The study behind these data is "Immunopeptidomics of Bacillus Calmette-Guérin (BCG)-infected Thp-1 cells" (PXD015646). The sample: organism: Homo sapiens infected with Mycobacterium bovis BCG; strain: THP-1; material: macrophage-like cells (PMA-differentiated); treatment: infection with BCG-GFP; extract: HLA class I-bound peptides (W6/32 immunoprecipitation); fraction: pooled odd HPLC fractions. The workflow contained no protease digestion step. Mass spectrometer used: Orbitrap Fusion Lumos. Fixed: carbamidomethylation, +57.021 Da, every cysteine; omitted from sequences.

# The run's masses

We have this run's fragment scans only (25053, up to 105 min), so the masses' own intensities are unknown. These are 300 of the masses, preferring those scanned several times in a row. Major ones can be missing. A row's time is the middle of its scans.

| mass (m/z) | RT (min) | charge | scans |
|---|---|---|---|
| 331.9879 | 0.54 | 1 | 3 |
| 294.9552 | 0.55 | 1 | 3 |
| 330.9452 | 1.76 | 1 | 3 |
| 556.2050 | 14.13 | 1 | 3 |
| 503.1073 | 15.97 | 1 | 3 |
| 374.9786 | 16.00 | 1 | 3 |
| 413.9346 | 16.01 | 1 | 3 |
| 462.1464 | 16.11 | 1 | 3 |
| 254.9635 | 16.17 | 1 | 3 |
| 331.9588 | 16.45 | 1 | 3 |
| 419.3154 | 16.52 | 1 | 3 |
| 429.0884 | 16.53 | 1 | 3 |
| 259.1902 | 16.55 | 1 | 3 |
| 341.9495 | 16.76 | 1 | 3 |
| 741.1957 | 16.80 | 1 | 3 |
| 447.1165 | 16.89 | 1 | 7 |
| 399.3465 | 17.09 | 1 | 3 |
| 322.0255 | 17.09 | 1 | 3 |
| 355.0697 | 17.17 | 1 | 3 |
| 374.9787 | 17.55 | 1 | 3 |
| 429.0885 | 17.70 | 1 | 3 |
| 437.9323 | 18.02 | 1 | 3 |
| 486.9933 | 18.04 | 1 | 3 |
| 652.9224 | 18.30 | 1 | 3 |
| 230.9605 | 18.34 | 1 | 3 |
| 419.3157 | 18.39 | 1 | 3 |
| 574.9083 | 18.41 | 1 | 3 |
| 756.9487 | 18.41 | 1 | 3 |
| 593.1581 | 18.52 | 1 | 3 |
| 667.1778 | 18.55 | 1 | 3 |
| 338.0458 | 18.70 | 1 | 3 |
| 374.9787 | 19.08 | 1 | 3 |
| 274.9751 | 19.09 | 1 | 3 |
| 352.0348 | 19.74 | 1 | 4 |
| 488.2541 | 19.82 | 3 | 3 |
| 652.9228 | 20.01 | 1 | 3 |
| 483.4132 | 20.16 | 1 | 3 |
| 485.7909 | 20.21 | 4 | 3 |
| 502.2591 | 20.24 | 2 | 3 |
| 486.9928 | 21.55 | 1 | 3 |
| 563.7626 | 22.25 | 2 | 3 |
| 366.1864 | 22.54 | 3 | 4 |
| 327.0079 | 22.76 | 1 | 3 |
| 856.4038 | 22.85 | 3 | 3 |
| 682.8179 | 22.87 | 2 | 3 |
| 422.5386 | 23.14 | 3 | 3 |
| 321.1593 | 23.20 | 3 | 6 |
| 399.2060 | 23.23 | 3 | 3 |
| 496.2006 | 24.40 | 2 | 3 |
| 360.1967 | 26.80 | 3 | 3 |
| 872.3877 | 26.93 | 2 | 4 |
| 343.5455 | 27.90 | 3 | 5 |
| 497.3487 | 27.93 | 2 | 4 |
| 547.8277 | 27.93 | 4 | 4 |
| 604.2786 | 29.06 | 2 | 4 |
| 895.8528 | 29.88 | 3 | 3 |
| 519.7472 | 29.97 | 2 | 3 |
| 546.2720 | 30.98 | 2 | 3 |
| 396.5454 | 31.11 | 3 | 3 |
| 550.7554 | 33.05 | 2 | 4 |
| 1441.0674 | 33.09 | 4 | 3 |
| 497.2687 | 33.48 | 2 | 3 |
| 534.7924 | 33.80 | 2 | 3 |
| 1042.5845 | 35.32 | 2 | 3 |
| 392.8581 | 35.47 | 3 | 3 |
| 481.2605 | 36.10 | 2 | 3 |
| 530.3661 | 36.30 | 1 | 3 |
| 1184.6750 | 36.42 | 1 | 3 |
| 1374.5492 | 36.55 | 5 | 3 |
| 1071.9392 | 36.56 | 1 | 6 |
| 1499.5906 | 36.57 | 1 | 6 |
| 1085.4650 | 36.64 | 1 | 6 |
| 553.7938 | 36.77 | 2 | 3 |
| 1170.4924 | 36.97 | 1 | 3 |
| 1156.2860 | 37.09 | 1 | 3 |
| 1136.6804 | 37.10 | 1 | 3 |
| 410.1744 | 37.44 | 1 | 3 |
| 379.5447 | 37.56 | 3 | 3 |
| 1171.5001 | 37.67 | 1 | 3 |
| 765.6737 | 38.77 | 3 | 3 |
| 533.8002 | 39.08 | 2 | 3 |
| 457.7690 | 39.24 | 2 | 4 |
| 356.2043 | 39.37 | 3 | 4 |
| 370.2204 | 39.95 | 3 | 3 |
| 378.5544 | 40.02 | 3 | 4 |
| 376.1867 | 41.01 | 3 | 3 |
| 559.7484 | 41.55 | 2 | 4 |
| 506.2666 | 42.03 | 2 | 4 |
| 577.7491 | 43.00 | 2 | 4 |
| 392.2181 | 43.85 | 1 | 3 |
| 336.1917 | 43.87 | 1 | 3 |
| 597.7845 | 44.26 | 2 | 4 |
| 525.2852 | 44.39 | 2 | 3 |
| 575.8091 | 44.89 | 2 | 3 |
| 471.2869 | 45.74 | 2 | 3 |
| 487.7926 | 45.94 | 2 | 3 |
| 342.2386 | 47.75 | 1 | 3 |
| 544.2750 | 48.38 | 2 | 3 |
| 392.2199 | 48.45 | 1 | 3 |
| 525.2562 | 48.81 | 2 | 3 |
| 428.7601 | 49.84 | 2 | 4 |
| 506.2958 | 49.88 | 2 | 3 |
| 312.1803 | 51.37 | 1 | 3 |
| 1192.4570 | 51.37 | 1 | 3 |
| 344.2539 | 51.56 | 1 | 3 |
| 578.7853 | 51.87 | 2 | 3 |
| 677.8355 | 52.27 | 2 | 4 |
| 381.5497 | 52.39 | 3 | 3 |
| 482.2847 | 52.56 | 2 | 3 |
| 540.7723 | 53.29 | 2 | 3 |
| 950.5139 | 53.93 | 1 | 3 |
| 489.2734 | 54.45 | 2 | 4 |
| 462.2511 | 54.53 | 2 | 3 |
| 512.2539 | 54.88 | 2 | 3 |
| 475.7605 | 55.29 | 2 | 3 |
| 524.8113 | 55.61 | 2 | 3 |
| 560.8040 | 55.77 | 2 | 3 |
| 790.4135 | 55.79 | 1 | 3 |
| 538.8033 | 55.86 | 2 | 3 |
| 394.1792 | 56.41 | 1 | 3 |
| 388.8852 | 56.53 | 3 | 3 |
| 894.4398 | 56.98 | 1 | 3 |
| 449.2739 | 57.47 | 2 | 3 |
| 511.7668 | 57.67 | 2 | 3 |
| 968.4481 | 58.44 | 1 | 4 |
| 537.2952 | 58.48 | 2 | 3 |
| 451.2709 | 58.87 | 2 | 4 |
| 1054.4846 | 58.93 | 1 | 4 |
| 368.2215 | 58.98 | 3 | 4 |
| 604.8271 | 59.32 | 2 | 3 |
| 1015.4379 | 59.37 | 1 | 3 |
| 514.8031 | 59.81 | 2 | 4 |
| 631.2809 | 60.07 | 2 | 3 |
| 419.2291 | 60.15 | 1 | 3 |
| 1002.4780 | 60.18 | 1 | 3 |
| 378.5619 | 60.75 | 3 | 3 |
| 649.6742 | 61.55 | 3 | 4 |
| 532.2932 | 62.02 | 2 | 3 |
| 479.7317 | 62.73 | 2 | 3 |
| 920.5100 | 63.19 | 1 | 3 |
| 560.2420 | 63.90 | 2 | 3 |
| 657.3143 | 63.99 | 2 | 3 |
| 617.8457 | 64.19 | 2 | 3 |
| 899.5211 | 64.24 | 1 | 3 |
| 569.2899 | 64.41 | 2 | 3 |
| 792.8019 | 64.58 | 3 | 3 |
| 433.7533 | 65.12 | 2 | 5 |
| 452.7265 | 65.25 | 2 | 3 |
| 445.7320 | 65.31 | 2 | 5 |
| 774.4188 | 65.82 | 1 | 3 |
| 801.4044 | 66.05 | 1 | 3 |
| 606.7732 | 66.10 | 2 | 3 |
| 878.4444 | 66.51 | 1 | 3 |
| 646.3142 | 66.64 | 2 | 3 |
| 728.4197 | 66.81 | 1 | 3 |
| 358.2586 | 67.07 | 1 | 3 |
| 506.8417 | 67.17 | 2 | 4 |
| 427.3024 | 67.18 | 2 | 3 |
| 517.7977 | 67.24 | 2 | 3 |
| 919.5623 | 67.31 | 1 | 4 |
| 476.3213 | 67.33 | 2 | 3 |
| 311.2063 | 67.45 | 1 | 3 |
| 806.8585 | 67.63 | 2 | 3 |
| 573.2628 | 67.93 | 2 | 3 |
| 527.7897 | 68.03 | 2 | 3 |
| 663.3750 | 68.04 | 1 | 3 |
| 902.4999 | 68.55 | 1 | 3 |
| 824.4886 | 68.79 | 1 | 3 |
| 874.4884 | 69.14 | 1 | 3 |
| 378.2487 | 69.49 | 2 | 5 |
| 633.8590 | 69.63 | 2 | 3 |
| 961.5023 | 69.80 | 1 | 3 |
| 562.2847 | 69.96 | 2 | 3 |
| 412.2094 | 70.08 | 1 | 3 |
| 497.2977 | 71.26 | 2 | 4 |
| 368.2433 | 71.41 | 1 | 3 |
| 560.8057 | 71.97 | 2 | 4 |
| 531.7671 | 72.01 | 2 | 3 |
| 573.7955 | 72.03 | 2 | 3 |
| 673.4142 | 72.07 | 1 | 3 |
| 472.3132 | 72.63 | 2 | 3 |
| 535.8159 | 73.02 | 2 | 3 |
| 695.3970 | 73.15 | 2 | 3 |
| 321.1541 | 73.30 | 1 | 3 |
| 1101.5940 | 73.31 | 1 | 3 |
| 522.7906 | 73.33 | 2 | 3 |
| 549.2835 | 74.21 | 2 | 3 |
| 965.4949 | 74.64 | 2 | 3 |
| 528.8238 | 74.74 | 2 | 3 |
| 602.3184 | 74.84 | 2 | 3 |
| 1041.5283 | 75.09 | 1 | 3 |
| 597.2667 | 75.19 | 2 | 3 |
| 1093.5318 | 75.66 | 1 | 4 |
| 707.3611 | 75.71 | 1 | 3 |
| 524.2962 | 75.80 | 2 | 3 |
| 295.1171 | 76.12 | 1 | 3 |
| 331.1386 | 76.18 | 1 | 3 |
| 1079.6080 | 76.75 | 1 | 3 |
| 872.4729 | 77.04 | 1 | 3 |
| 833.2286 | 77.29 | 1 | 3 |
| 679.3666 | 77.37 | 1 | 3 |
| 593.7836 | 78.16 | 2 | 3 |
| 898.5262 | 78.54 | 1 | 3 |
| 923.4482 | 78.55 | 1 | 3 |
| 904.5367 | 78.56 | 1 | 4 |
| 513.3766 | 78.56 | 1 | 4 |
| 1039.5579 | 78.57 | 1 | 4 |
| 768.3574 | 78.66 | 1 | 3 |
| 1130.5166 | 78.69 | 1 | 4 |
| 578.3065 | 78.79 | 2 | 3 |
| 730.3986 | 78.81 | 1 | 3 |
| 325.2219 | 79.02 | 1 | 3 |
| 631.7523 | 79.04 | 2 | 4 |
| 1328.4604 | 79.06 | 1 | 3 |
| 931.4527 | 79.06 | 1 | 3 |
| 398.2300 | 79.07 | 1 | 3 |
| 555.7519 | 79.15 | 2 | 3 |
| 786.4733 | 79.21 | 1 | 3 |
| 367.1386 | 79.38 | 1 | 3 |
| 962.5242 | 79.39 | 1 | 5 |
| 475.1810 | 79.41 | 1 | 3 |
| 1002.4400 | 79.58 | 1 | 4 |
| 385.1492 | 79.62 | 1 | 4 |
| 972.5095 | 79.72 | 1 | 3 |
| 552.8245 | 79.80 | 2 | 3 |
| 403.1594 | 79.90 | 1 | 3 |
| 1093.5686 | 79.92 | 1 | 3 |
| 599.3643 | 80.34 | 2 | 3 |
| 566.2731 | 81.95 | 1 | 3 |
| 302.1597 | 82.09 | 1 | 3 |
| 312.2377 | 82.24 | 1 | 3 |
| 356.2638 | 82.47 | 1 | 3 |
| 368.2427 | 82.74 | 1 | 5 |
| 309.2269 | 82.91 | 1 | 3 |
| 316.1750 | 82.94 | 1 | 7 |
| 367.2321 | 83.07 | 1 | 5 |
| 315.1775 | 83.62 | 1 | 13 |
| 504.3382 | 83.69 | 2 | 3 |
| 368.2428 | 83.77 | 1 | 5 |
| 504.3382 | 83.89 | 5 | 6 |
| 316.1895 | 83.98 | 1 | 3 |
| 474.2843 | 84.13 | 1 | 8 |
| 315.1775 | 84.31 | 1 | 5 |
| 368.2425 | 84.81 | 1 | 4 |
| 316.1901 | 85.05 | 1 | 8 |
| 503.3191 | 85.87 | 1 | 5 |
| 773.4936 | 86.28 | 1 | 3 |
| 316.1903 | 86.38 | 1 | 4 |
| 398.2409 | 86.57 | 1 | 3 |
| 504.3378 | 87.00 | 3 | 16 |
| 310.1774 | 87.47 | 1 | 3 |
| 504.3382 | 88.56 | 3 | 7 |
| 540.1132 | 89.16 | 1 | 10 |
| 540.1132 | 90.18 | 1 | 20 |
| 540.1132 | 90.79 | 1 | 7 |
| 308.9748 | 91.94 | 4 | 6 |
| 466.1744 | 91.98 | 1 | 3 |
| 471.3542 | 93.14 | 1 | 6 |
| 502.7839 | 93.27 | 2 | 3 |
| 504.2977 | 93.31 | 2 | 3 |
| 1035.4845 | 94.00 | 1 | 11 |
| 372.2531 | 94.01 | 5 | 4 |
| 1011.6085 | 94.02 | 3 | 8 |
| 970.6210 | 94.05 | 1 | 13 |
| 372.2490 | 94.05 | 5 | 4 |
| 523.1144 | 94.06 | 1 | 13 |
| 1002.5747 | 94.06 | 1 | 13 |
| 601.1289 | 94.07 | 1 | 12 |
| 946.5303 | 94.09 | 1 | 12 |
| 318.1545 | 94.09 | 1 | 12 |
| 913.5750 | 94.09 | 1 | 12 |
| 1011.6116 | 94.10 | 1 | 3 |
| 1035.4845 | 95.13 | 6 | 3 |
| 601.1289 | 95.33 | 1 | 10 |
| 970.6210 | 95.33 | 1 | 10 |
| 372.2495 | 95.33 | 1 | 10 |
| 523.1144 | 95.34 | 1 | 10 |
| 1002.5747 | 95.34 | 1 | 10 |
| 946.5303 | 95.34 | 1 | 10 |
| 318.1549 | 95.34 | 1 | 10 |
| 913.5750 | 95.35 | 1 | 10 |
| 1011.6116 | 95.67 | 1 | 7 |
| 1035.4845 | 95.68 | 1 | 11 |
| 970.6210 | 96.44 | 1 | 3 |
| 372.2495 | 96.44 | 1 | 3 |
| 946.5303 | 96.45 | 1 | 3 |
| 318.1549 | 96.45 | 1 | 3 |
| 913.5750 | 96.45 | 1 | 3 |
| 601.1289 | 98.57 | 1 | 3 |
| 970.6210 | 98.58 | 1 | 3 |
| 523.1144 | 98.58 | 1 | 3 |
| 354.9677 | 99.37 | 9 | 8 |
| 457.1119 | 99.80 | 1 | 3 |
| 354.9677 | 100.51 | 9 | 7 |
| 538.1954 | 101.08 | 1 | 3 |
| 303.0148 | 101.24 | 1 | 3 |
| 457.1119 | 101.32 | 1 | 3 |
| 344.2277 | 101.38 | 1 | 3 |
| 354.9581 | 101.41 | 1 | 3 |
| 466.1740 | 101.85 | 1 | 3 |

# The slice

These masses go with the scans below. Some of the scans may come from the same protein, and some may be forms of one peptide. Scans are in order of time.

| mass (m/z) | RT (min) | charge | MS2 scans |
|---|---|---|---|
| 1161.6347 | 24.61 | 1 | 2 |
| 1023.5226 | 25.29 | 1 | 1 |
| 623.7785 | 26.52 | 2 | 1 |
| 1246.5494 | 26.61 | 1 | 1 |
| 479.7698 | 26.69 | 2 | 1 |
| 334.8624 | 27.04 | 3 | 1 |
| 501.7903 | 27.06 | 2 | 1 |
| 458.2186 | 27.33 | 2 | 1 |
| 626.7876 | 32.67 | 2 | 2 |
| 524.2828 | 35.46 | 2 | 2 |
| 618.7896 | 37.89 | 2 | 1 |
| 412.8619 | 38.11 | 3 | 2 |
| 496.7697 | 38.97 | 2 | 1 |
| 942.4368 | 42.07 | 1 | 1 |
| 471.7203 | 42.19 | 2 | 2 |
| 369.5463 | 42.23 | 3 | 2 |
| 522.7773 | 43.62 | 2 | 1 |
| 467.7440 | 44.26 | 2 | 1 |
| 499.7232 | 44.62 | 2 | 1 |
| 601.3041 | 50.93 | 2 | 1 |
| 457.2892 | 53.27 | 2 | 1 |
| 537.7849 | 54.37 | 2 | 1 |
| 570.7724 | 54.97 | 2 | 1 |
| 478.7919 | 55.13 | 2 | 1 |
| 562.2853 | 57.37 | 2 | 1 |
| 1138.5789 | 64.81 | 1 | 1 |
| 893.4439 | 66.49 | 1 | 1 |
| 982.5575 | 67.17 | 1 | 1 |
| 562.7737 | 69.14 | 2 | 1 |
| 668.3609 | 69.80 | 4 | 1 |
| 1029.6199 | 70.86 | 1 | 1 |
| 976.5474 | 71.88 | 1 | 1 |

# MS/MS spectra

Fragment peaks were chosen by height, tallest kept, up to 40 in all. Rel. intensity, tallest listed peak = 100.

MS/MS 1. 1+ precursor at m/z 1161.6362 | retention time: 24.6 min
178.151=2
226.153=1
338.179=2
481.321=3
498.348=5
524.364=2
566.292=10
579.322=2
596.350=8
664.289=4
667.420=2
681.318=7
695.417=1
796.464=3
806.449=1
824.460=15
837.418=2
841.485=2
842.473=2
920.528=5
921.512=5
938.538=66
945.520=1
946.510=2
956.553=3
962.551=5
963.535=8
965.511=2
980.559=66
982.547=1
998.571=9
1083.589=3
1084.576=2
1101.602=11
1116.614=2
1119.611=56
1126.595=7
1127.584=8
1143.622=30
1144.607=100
Top hit: VPKRDVERY
Confidence: very high
Ion assignments: 226.153 internal PK, 338.179 y2, 481.321 b4, 566.292 y4, 579.322 b5-NH3, 596.350 b5, 664.289 y5-NH3, 667.420 a6, 681.318 y5, 695.417 b6, 796.464 a7, 806.449 b7-H2O, 824.460 b7, 837.418 y6, 962.551 b8-H2O, 963.535 b8-NH3, 965.511 y7, 980.559 b8, 1143.622 precursor-H2O, 1144.607 precursor-NH3

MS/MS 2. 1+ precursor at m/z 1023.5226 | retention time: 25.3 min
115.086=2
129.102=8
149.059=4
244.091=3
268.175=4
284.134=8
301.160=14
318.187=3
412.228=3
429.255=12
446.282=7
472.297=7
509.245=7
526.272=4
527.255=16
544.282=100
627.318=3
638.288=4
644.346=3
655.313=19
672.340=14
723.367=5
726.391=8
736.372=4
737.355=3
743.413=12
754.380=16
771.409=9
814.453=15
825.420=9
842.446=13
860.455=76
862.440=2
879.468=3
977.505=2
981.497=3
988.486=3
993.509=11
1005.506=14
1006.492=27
Top hit: SGRKDQVAY
Confidence: very high
Ion assignments: 244.091 internal DQ, 301.160 b3, 412.228 b4-NH3, 429.255 b4, 526.272 b5-H2O, 527.255 b5-NH3, 544.282 b5, 644.346 a6, 655.313 b6-NH3, 672.340 b6, 723.367 y6, 743.413 a7, 754.380 b7-NH3, 771.409 b7, 814.453 a8, 825.420 b8-NH3, 842.446 b8, 862.440 y7-NH3, 879.468 y7, 1005.506 precursor-H2O, 1006.492 precursor-NH3

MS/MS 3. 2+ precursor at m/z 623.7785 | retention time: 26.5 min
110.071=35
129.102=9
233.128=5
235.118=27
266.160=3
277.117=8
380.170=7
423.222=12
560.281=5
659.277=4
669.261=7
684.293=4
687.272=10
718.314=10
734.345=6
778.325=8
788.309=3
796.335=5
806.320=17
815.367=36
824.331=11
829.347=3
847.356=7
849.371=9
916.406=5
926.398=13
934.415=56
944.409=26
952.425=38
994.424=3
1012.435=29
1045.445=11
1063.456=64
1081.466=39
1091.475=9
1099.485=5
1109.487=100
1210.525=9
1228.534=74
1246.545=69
Top hit: HPYDSSHKEF
Confidence: very high
Ion assignments: 110.071 immonium H, 235.118 b2, 266.160 internal HK, 277.117 y2-H2O, 380.170 b3-H2O, 423.222 y3, 560.281 y4, 659.277 a6, 669.261 b6-H2O, 687.272 b6, 734.345 y6, 796.335 a7, 806.320 b7-H2O, 824.331 b7, 849.371 y7, 934.415 b8-H2O, 952.425 b8, 994.424 y8-H2O, 1012.435 y8, 1063.456 b9-H2O, 1081.466 b9, 1091.475 y9-H2O, 1109.487 y9, 1246.545 precursor

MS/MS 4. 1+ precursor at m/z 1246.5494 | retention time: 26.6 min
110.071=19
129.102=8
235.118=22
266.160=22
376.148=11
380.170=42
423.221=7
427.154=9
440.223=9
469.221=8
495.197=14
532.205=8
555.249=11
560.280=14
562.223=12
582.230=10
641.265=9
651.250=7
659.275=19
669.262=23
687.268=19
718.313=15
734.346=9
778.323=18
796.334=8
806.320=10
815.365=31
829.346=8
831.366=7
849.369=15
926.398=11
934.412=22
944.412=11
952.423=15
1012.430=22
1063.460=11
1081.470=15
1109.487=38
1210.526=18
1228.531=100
The same neutral mass as scan 3, in a different charge state and at about the same time. The peaks in common include that scan's b8, b9, y3, y4, y6, y7, y8 and y9.
Top hit: HPYDSSHKEF
Confidence: very high
Ion assignments: 110.071 immonium H, 235.118 b2, 266.160 internal HK, 376.148 internal PYD, 423.221 y3, 427.154 internal DSSH, 440.223 internal SSHK, 560.280 y4, 582.230 b5-H2O, 659.275 a6, 669.262 b6-H2O, 687.268 b6, 734.346 y6, 806.320 b7-H2O, 831.366 y7-H2O, 849.369 y7, 934.412 b8-H2O, 952.423 b8, 1012.430 y8, 1063.460 b9-H2O, 1081.470 b9, 1109.487 y9, 1228.531 precursor-H2O

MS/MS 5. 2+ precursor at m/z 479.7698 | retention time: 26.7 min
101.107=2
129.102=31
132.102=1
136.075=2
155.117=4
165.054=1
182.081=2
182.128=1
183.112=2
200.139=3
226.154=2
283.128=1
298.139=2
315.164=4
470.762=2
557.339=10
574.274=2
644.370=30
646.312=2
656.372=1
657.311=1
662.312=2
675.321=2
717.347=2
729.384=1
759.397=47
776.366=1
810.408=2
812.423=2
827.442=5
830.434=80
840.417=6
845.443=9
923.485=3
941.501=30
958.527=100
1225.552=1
Top hit: KADSPRTAL
Confidence: very high
Ion assignments: 101.107 a1, 132.102 y1, 182.128 b2-H2O, 183.112 b2-NH3, 200.139 b2, 298.139 b3-NH3, 315.164 b3, 470.762 precursor-H2O++, 557.339 y5, 644.370 y6, 759.397 y7, 810.408 b8-NH3, 812.423 y8-H2O, 827.442 b8, 830.434 y8, 958.527 precursor

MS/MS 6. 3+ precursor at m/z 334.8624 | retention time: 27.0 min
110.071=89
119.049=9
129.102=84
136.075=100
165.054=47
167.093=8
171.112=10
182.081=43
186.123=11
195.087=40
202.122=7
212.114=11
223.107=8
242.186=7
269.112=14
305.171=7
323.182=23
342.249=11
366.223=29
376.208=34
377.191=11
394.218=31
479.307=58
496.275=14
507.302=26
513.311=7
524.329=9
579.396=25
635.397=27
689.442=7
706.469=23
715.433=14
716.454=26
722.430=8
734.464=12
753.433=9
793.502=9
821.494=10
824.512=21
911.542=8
Top hit: HGKAIKVSY
Confidence: very high
Ion assignments: 110.071 immonium H, 136.075 immonium Y, 167.093 a2, 182.081 y1, 186.123 internal GK, 195.087 b2, 242.186 internal IK, 269.112 y2, 305.171 b3-H2O, 323.182 b3, 366.223 a4, 376.208 b4-H2O, 377.191 b4-NH3, 394.218 b4, 479.307 a5, 496.275 y4, 507.302 b5, 635.397 b6, 706.469 a7, 716.454 b7-H2O, 734.464 b7, 793.502 a8, 821.494 b8

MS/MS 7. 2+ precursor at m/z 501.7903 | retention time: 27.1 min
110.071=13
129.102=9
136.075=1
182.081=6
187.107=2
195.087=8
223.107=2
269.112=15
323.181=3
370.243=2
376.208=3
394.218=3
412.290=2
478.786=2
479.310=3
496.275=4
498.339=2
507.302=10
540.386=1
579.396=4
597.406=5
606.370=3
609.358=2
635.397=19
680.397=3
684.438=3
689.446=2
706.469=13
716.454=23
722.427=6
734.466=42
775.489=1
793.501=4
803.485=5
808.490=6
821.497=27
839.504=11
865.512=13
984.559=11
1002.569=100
The same neutral mass as scan 6, at another charge and at about the same time. Recurring here: scan 6's b4, b5, b6, b7, b8, y1, y2 and y4.
Top hit: HGKAIKVSY
Confidence: very high
Ion assignments: 110.071 immonium H, 136.075 immonium Y, 182.081 y1, 187.107 internal VS, 195.087 b2, 269.112 y2, 323.181 b3, 370.243 internal GKAI, 376.208 b4-H2O, 394.218 b4, 412.290 internal AIKV, 479.310 a5, 496.275 y4, 507.302 b5, 609.358 y5, 635.397 b6, 680.397 y6, 706.469 a7, 716.454 b7-H2O, 734.466 b7, 793.501 a8, 803.485 b8-H2O, 808.490 y7, 821.497 b8, 865.512 y8, 1002.569 precursor

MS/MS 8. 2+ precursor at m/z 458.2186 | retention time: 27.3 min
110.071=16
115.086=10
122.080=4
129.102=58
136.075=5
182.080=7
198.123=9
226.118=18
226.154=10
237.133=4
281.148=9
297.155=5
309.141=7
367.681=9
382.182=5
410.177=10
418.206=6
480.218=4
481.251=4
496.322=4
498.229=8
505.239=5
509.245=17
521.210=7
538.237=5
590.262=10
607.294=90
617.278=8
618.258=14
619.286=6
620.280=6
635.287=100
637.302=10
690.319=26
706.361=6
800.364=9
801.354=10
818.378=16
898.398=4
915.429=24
Top hit: PQANSHVY
Confidence: very high
Ion assignments: 110.071 immonium H, 136.075 immonium Y, 182.080 y1, 198.123 a2, 226.118 b2, 237.133 internal HV, 281.148 y2, 297.155 b3, 309.141 b6-H2O++, 367.681 b7++, 410.177 internal ANSH, 418.206 y3, 480.218 b5-H2O, 498.229 b5, 505.239 y4, 607.294 a6, 617.278 b6-H2O, 618.258 b6-NH3, 619.286 y5, 635.287 b6, 690.319 y6, 800.364 y7-H2O, 801.354 y7-NH3, 818.378 y7, 915.429 precursor

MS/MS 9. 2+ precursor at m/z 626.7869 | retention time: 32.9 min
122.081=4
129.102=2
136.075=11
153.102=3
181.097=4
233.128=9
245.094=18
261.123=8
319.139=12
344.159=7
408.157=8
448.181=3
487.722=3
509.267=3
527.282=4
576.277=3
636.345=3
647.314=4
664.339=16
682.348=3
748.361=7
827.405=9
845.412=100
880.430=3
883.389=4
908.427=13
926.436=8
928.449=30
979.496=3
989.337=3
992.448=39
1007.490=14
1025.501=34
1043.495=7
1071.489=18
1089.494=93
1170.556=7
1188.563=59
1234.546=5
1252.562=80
Top hit: YPM[+15.9949]PTAKEHY
Confidence: very high
Ion assignments: 136.075 immonium Y, 233.128 a2, 245.094 internal PM[+15.9949], 261.123 b2, 319.139 y2, 344.159 b3-CH4SO, 408.157 b3, 448.181 y3, 487.722 y8-H2O++, 527.282 internal PTAKE, 576.277 y4, 647.314 y5, 664.339 internal PTAKEH, 748.361 y6, 827.405 y7-H2O, 845.412 y7, 928.449 y8-CH4SO, 992.448 y8, 1007.490 b9-CH4SO, 1025.501 y9-CH4SO, 1043.495 a9, 1071.489 b9, 1089.494 y9, 1252.562 precursor

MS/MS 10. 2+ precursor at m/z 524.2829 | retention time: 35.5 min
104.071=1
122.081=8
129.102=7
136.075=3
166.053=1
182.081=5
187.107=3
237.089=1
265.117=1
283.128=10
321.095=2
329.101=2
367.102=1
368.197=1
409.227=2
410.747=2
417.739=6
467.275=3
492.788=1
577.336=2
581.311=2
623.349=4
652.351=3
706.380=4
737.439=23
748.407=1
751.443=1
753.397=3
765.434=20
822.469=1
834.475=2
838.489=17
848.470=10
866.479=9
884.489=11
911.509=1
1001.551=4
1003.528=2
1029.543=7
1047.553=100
Top hit: [-17.0265]-QNAKRAITY
Confidence: very high
Ion assignments: 136.075 immonium Y, 182.081 y1, 265.117 y2-H2O, 283.128 y2, 581.311 b5, 623.349 y5, 652.351 b6, 737.439 a7, 748.407 b7-NH3, 751.443 y6, 765.434 b7, 838.489 a8, 848.470 b8-H2O, 866.479 b8, 1047.553 precursor

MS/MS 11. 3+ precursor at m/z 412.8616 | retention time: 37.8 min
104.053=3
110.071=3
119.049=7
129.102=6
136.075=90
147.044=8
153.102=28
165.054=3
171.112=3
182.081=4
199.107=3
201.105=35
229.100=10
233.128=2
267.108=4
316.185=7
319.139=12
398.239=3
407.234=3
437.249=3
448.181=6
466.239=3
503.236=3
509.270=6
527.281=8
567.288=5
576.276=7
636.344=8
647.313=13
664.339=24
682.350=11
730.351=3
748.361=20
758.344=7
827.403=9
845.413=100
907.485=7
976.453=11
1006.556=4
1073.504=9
Against scan 9, this peptide measures about 16.00 Da lighter. Shared peaks include that scan's y2, y3, y4, y5, y6 and y7. Moved by the same mass: scan 9's y8 to 976.453, y9 to 1073.504.
Top hit: YPMPTAKEHY
Confidence: very high
Ion assignments: 104.053 immonium M, 110.071 immonium H, 136.075 immonium Y, 171.112 internal PT-CO, 182.081 y1, 199.107 internal PT, 201.105 internal PM-CO, 229.100 internal PM, 233.128 a2, 267.108 internal EH, 319.139 y2, 398.239 internal PTAK, 448.181 y3, 466.239 internal AKEH, 527.281 internal PTAKE, 576.276 y4, 647.313 y5, 664.339 internal PTAKEH, 730.351 y6-H2O, 748.361 y6, 827.403 y7-H2O, 845.413 y7, 976.453 y8, 1073.504 y9

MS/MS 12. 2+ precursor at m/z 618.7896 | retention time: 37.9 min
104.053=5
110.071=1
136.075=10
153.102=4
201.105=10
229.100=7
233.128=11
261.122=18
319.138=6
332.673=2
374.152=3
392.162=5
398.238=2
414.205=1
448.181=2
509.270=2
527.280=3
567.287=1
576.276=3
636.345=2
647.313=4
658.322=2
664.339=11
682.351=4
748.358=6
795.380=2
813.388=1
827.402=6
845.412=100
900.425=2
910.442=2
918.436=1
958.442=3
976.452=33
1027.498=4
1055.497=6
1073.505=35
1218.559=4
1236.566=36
Same neutral mass as scan 11, at another charge and at about the same time. The peaks in common include scan 11's y2, y3, y4, y5, y6, y7, y8 and y9.
Top hit: YPMPTAKEHY
Confidence: very high
Ion assignments: 104.053 immonium M, 110.071 immonium H, 136.075 immonium Y, 201.105 internal PM-CO, 229.100 internal PM, 233.128 a2, 261.122 b2, 319.138 y2, 374.152 b3-H2O, 392.162 b3, 398.238 internal PTAK, 414.205 y7-H2O++, 448.181 y3, 527.280 internal PTAKE, 576.276 y4, 647.313 y5, 664.339 internal PTAKEH, 748.358 y6, 827.402 y7-H2O, 845.412 y7, 900.425 b8-H2O, 918.436 b8, 958.442 y8-H2O, 976.452 y8, 1027.498 a9, 1055.497 b9, 1073.505 y9, 1236.566 precursor

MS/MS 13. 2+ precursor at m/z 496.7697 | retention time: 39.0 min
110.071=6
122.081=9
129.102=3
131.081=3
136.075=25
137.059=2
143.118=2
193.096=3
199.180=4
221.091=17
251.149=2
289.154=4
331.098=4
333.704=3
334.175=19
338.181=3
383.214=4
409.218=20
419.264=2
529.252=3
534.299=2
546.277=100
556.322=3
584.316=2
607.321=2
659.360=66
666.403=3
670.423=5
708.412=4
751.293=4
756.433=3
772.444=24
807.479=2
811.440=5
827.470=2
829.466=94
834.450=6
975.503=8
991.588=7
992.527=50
Top hit: YGLIHARY
Confidence: very high
Ion assignments: 110.071 immonium H, 136.075 immonium Y, 193.096 a2, 221.091 b2, 251.149 internal IH, 334.175 b3, 338.181 y2, 409.218 y3, 529.252 y4-NH3, 546.277 y4, 556.322 a5, 584.316 b5, 659.360 y5, 772.444 y6, 829.466 y7, 992.527 precursor

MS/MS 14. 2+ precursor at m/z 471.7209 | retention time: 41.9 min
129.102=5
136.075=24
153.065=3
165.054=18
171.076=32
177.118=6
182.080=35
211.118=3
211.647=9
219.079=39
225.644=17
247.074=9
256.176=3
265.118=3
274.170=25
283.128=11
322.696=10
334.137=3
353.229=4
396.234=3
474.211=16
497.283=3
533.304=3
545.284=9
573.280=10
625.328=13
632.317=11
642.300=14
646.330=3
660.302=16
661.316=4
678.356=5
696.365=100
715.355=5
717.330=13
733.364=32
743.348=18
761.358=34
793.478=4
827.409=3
Top hit: DMARVSTY
Confidence: very high
Ion assignments: 136.075 immonium Y, 182.080 y1, 219.079 a2, 247.074 b2, 256.176 internal RV, 265.118 y2-H2O, 283.128 y2, 474.211 b4, 545.284 a5, 573.280 b5, 625.328 y5, 642.300 b6-H2O, 678.356 y6-H2O, 696.365 y6, 733.364 a7, 743.348 b7-H2O, 761.358 b7, 827.409 y7

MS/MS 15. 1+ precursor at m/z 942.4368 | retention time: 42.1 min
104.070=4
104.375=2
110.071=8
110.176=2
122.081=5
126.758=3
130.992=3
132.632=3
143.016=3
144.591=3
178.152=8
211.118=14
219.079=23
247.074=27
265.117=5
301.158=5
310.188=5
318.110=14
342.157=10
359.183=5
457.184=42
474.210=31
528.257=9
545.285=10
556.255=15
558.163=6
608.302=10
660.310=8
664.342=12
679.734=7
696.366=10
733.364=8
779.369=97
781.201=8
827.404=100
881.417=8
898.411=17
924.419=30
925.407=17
The same neutral mass as scan 14, at another charge and at about the same time. The peaks in common include scan 14's b2, b4, y6 and y7.
Top hit: DMARVSTY
Confidence: very high
Ion assignments: 219.079 a2, 247.074 b2, 265.117 y2-H2O, 318.110 b3, 359.183 internal MAR, 457.184 b4-NH3, 474.210 b4, 556.255 b5-NH3, 608.302 y5-NH3, 660.310 b6, 696.366 y6, 827.404 y7, 924.419 precursor-H2O, 925.407 precursor-NH3

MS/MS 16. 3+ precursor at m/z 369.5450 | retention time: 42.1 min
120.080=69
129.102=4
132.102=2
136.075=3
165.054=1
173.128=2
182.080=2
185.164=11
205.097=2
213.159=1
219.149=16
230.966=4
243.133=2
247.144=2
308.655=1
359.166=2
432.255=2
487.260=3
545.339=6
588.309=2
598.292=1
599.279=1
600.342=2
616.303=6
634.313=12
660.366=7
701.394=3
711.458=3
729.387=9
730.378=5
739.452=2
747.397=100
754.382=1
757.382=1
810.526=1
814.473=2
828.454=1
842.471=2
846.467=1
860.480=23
Top hit: FVISDRKEL
Confidence: very high
Ion assignments: 120.080 immonium F, 132.102 y1, 185.164 internal VI-CO, 213.159 internal VI, 219.149 a2, 243.133 y2-H2O, 247.144 b2, 359.166 internal SDR, 487.260 internal SDRK, 545.339 y4, 660.366 y5, 729.387 y6-H2O, 730.378 y6-NH3, 747.397 y6, 842.471 y7-H2O, 860.480 y7

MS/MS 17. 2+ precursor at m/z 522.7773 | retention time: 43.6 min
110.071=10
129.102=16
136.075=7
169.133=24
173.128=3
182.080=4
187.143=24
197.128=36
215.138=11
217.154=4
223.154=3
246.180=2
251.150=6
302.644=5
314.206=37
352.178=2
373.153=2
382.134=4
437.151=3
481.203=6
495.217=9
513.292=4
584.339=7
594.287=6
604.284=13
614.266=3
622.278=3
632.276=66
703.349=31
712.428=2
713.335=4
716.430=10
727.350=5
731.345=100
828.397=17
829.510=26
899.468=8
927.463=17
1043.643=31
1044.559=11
Top hit: HLDEHVPVV
Confidence: very high
Ion assignments: 110.071 immonium H, 169.133 internal VP-CO, 197.128 internal VP, 217.154 y2, 223.154 a2, 251.150 b2, 314.206 y3, 382.134 internal DEH, 481.203 internal DEHV, 495.217 b4, 604.284 a5, 614.266 b5-H2O, 632.276 b5, 703.349 a6, 713.335 b6-H2O, 731.345 b6, 828.397 b7, 899.468 a8, 927.463 b8

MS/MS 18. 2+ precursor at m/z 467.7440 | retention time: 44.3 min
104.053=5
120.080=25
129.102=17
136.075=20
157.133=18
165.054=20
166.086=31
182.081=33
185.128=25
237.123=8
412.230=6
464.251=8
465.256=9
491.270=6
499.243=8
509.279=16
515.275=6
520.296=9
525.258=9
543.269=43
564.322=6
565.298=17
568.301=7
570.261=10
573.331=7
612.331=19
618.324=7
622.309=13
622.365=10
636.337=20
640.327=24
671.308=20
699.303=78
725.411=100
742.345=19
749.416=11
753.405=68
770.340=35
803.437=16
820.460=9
Top hit: MPRGTPLY
Confidence: very high
Ion assignments: 104.053 immonium M, 136.075 immonium Y, 182.081 y1, 412.230 internal PRGT, 509.279 internal PRGTP, 515.275 a5, 525.258 b5-H2O, 543.269 b5, 612.331 a6, 622.309 b6-H2O, 622.365 internal PRGTPL, 640.327 b6, 725.411 a7, 753.405 b7, 803.437 y7

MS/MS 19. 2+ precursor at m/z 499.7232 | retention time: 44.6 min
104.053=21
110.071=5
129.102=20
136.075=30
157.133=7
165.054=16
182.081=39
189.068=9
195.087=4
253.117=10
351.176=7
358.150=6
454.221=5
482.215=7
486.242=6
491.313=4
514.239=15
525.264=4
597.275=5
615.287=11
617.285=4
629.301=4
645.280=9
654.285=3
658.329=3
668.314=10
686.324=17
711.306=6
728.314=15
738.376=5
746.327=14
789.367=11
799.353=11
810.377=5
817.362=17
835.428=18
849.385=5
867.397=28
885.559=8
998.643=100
Top hit: MGVGHYTAY
Confidence: very high
Ion assignments: 104.053 immonium M, 110.071 immonium H, 136.075 immonium Y, 182.081 y1, 189.068 b2, 195.087 internal GH, 253.117 y2, 351.176 internal GVGH, 358.150 internal GHY, 454.221 a5, 482.215 b5, 617.285 a6, 645.280 b6, 654.285 y5, 711.306 y6, 728.314 b7-H2O, 746.327 b7, 789.367 a8, 799.353 b8-H2O, 810.377 y7, 817.362 b8, 849.385 y8-H2O, 867.397 y8

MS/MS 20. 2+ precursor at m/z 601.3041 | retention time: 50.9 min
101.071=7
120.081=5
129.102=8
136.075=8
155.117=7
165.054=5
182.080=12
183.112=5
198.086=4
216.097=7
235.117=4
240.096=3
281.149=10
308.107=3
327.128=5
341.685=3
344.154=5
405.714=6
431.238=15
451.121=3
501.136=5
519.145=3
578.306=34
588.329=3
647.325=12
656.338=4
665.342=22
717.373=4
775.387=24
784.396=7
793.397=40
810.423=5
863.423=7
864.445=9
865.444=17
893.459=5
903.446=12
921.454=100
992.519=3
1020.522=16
Top hit: HPPVFSQQVY
Confidence: very high
Ion assignments: 101.071 immonium Q, 120.081 immonium F, 136.075 immonium Y, 182.080 y1, 198.086 internal SQ-H2O, 216.097 internal SQ, 235.117 b2, 281.149 y2, 344.154 internal SQQ, 431.238 b4, 578.306 b5, 647.325 b6-H2O, 656.338 internal PPVFSQ, 665.342 b6, 775.387 b7-H2O, 793.397 b7, 893.459 a8, 903.446 b8-H2O, 921.454 b8, 1020.522 b9

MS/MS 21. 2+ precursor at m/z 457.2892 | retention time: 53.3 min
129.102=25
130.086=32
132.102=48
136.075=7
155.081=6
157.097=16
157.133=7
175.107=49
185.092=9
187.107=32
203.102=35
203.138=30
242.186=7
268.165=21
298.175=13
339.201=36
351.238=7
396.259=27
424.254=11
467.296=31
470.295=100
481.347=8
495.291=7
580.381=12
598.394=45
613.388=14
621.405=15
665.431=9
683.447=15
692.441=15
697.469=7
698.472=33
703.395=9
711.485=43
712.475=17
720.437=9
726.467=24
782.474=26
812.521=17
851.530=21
Top hit: TTIKPGLAL
Confidence: very high
Ion assignments: 132.102 y1, 155.081 internal PG, 175.107 a2, 185.092 b2-H2O, 203.102 b2, 203.138 y2, 242.186 internal IK, 268.165 internal PGL, 298.175 b3-H2O, 339.201 internal PGLA, 396.259 internal IKPG, 470.295 y5, 598.394 y6, 782.474 b8, 812.521 y8

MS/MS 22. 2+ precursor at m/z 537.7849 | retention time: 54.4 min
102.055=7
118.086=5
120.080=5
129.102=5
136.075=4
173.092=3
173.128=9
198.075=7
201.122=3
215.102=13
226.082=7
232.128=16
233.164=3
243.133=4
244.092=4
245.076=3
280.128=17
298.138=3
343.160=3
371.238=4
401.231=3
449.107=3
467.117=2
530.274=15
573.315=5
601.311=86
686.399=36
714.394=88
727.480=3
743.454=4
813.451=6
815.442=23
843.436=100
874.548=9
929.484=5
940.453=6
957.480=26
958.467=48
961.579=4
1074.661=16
Top hit: RIMEAIENV
Confidence: very high
Ion assignments: 102.055 immonium E, 118.086 y1, 215.102 y2-NH3, 226.082 internal EN-H2O, 232.128 y2, 243.133 internal IE, 244.092 internal EN, 343.160 y3-H2O, 401.231 b3, 530.274 b4, 573.315 a5, 601.311 b5, 686.399 a6, 714.394 b6, 815.442 a7, 843.436 b7, 929.484 a8, 940.453 b8-NH3, 957.480 b8

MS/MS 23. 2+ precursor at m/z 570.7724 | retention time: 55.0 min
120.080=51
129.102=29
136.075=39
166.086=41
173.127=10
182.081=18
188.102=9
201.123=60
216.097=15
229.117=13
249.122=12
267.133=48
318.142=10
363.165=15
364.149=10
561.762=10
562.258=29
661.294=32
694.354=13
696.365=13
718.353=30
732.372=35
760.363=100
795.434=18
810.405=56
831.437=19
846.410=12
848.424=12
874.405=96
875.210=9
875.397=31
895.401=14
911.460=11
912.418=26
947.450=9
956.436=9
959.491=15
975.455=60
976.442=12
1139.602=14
Top hit: DLM[+15.9949]REVNTF
Confidence: very high
Ion assignments: 120.080 immonium F, 166.086 y1, 188.102 internal NT-CO, 201.123 a2, 216.097 internal NT, 229.117 b2, 249.122 y2-H2O, 267.133 y2, 363.165 y3-H2O, 364.149 y3-NH3, 561.762 precursor-H2O++, 562.258 precursor-NH3++, 661.294 b5, 696.365 b6-CH4SO, 732.372 a6, 760.363 b6, 810.405 b7-CH4SO, 846.410 a7, 848.424 y7-CH4SO, 874.405 b7, 895.401 y7-NH3, 911.460 b8-CH4SO, 912.418 y7, 975.455 b8

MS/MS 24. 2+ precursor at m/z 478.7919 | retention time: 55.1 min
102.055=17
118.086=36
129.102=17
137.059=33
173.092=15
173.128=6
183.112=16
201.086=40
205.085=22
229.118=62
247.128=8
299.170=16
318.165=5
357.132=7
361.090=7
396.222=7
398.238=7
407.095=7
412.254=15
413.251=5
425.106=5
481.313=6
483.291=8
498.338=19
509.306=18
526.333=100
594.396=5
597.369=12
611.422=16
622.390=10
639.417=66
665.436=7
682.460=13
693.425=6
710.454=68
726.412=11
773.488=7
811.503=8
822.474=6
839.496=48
Top hit: KVANIIAEV
Confidence: high
Ion assignments: 102.055 immonium E, 118.086 y1, 173.092 internal AE-CO, 201.086 internal AE, 229.118 y2-H2O, 247.128 y2, 299.170 internal ANI, 318.165 y3, 396.222 b4-NH3, 398.238 internal VANI, 412.254 internal ANII, 413.251 b4, 498.338 a5, 509.306 b5-NH3, 526.333 b5, 611.422 a6, 622.390 b6-NH3, 639.417 b6, 682.460 a7, 693.425 b7-NH3, 710.454 b7, 811.503 a8, 822.474 b8-NH3, 839.496 b8

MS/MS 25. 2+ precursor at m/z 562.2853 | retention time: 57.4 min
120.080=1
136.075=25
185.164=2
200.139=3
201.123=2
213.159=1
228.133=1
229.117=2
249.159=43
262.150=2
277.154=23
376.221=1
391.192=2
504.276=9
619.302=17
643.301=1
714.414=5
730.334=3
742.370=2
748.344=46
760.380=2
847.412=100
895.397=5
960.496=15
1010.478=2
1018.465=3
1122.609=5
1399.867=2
Top hit: YLVEDLERS
Confidence: very high
Ion assignments: 136.075 immonium Y, 185.164 internal LV-CO, 201.123 internal VE-CO, 213.159 internal LV, 229.117 internal VE, 249.159 a2, 262.150 y2, 277.154 b2, 376.221 b3, 391.192 y3, 504.276 y4, 619.302 y5, 730.334 y6-H2O, 748.344 y6, 847.412 y7, 960.496 y8

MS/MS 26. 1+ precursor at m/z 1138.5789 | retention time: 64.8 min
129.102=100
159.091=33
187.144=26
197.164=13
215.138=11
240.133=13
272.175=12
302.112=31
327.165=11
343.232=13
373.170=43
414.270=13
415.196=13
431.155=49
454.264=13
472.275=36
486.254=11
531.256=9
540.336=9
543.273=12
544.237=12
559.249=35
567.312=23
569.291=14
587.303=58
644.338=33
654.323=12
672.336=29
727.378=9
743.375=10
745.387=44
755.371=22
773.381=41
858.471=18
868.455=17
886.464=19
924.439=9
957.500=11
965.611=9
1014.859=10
Top hit: TLKEDWIAY
Confidence: very high
Ion assignments: 159.091 immonium W, 187.144 a2, 215.138 b2, 343.232 b3, 373.170 internal KED, 415.196 internal DWI, 431.155 internal EDW, 454.264 b4-H2O, 472.275 b4, 486.254 internal LKED, 544.237 internal EDWI, 559.249 internal KEDW, 569.291 b5-H2O, 587.303 b5, 745.387 a6, 755.371 b6-H2O, 773.381 b6, 858.471 a7, 868.455 b7-H2O, 886.464 b7, 924.439 y7, 957.500 b8

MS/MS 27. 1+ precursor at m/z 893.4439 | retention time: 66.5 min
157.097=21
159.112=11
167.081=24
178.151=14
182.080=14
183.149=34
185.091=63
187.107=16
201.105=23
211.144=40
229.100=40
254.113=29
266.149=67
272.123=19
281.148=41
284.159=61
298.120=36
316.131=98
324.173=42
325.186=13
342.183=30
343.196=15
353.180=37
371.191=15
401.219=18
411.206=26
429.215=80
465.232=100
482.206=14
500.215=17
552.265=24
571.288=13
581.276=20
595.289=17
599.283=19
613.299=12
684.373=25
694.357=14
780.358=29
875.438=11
Top hit: LPMSPSVY
Confidence: very high
Ion assignments: 182.080 y1, 183.149 a2, 211.144 b2, 254.113 internal SPS-H2O, 266.149 internal PSV-H2O, 272.123 internal SPS, 281.148 y2, 284.159 internal PSV, 298.120 internal PMS-H2O, 316.131 internal PMS, 342.183 b3, 371.191 internal SPSV, 401.219 a4, 411.206 b4-H2O, 429.215 b4, 465.232 y4, 500.215 internal PMSPS, 552.265 y5, 595.289 b6-H2O, 599.283 internal PMSPSV, 613.299 b6, 694.357 b7-H2O, 780.358 y7

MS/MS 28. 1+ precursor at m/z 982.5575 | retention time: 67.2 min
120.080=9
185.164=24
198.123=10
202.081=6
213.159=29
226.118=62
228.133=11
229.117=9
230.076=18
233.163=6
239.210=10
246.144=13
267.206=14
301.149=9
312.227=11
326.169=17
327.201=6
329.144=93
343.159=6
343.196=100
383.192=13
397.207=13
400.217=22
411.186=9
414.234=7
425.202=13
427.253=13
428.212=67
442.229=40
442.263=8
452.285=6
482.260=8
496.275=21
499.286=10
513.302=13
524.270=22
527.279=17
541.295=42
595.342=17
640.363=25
Top hit: IVVDNVPQV
Confidence: high
Ion assignments: 185.164 a2, 213.159 b2, 228.133 y2-H2O, 246.144 y2, 312.227 b3, 329.144 internal VDN, 343.196 y3, 427.253 b4, 428.212 internal VVDN, 442.263 y4, 513.302 a5, 524.270 b5-NH3, 541.295 b5, 640.363 b6

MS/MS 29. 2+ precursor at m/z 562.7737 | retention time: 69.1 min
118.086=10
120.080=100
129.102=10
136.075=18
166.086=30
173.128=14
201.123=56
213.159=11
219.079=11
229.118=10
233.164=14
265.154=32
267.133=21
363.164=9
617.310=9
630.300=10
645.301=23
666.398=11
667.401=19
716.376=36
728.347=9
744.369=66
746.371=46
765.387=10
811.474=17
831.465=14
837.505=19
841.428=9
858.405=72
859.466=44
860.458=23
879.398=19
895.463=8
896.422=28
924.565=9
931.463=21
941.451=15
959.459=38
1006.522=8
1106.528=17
Against scan 23, the neutral mass is about 16.00 Da lighter. Recurring here: scan 23's b2, y1 and y2. Moved by the same mass: scan 23's b5 to 645.301, b6 to 744.369, b7 to 858.405, b8 to 959.459, y7 to 896.422.
Top hit: DLMREVNTF
Confidence: very high
Ion assignments: 120.080 immonium F, 166.086 y1, 201.123 a2, 229.118 b2, 267.133 y2, 363.164 y3-H2O, 617.310 a5, 645.301 b5, 716.376 a6, 744.369 b6, 765.387 y6, 858.405 b7, 879.398 y7-NH3, 896.422 y7, 931.463 a8, 941.451 b8-H2O, 959.459 b8

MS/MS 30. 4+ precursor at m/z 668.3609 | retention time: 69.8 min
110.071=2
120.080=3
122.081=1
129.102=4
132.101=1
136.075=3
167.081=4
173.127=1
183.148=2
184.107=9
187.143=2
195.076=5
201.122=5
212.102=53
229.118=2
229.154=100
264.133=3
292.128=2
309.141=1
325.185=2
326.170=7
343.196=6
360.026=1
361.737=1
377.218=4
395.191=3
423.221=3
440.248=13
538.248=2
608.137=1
Top hit: no peptide assigned

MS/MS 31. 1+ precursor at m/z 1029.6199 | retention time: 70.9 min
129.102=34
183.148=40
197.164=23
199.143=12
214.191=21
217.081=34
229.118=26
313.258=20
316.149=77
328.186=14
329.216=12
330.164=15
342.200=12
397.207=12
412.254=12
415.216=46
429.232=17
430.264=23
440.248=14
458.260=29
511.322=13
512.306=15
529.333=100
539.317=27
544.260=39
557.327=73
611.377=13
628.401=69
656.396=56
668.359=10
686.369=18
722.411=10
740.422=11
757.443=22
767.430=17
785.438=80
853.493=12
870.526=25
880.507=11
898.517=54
Top hit: KISEVVELL
Confidence: very high
Ion assignments: 214.191 a2, 316.149 internal SEV, 328.186 internal EVV, 329.216 b3, 330.164 internal ISE, 342.200 internal VEL, 415.216 internal SEVV, 429.232 internal ISEV, 430.264 a4, 440.248 b4-H2O, 458.260 b4, 529.333 a5, 539.317 b5-H2O, 557.327 b5, 628.401 a6, 656.396 b6, 757.443 a7, 767.430 b7-H2O, 785.438 b7, 870.526 a8, 880.507 b8-H2O, 898.517 b8

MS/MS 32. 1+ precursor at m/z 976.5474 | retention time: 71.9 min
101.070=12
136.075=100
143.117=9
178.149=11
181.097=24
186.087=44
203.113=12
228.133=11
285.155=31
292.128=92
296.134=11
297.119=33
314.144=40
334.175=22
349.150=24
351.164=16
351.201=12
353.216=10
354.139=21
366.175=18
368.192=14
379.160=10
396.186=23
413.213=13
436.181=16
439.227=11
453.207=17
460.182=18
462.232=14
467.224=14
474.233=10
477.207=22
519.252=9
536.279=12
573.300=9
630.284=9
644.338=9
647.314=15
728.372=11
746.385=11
Top hit: GLYQGQVLV
Confidence: very high
Ion assignments: 101.070 immonium Q, 136.075 immonium Y, 143.117 a2, 285.155 internal GQV, 314.144 internal QGQ, 334.175 b3, 349.150 internal YQG, 413.213 internal QGQV, 462.232 b4, 477.207 internal YQGQ, 519.252 b5, 630.284 b6-NH3, 647.314 b6, 728.372 b7-H2O, 746.385 b7

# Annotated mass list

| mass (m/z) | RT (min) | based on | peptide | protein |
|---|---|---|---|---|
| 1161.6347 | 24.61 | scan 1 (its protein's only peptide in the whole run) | VPKRDVERY | POLR3GL (rests on one peptide) |
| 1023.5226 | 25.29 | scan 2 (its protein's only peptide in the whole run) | SGRKDQVAY | KPNA4 (rests on one peptide) |
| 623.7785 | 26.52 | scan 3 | HPYDSSHKEF | ZNFX1 |
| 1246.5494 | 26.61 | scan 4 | HPYDSSHKEF | ZNFX1 |
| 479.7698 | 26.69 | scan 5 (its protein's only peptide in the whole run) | KADSPRTAL | MEI1 (rests on one peptide) |
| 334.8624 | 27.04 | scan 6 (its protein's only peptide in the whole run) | HGKAIKVSY | AGL (rests on one peptide) |
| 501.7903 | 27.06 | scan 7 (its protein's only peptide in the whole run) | HGKAIKVSY | AGL (rests on one peptide) |
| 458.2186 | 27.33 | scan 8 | PQANSHVY | RBL1 |
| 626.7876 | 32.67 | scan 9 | YPM[+15.9949]PTAKEHY | ANKRD17 |
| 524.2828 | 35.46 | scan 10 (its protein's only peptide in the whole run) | [-17.0265]-QNAKRAITY | UTP3 (rests on one peptide) |
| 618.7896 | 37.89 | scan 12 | YPMPTAKEHY | ANKRD17 |
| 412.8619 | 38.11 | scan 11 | YPMPTAKEHY | ANKRD17 |
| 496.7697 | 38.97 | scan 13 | YGLIHARY | CSNK2B |
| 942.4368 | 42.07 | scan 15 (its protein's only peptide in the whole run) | DMARVSTY | SLC43A3 (rests on one peptide) |
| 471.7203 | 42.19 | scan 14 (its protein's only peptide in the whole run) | DMARVSTY | SLC43A3 (rests on one peptide) |
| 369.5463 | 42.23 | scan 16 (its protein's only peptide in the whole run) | FVISDRKEL | COTL1 (rests on one peptide) |
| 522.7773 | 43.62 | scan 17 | HLDEHVPVV | SOCS6 |
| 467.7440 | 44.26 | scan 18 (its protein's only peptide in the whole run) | MPRGTPLY | CEP170 (rests on one peptide) |
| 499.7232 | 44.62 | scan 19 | MGVGHYTAY | USP4 |
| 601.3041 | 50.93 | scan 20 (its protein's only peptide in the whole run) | HPPVFSQQVY | FAT4 (rests on one peptide) |
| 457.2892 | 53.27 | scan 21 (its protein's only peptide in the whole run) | TTIKPGLAL | OSGEPL1 (rests on one peptide) |
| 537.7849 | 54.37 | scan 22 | RIMEAIENV | PUS7L |
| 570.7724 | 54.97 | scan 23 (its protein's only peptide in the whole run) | DLM[+15.9949]REVNTF | DGUOK (rests on one peptide) |
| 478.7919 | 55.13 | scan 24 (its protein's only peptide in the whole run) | KVANIIAEV | RAP1GDS1 (rests on one peptide) |
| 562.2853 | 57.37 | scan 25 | YLVEDLERS | PYCARD |
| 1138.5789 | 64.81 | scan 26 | TLKEDWIAY | MAP4K4 |
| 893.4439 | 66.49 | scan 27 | LPMSPSVY | STAT4 |
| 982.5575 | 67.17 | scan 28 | IVVDNVPQV | EIF3B |
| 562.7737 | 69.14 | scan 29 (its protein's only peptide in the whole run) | DLMREVNTF | DGUOK (rests on one peptide) |
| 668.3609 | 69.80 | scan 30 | unknown | - |
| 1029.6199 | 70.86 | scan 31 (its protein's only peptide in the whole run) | KISEVVELL | MSH6 (rests on one peptide) |
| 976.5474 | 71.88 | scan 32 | GLYQGQVLV | USP4 (or a close relative) |

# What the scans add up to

- Scans 19 and 32: 2 peptides of Ubiquitin carboxyl-terminal hydrolase 4 (USP4, Q13107, Homo sapiens). These scans cover residues 206-214 and 877-885 of its 963 residues. 1 of the peptides could also come from a close relative.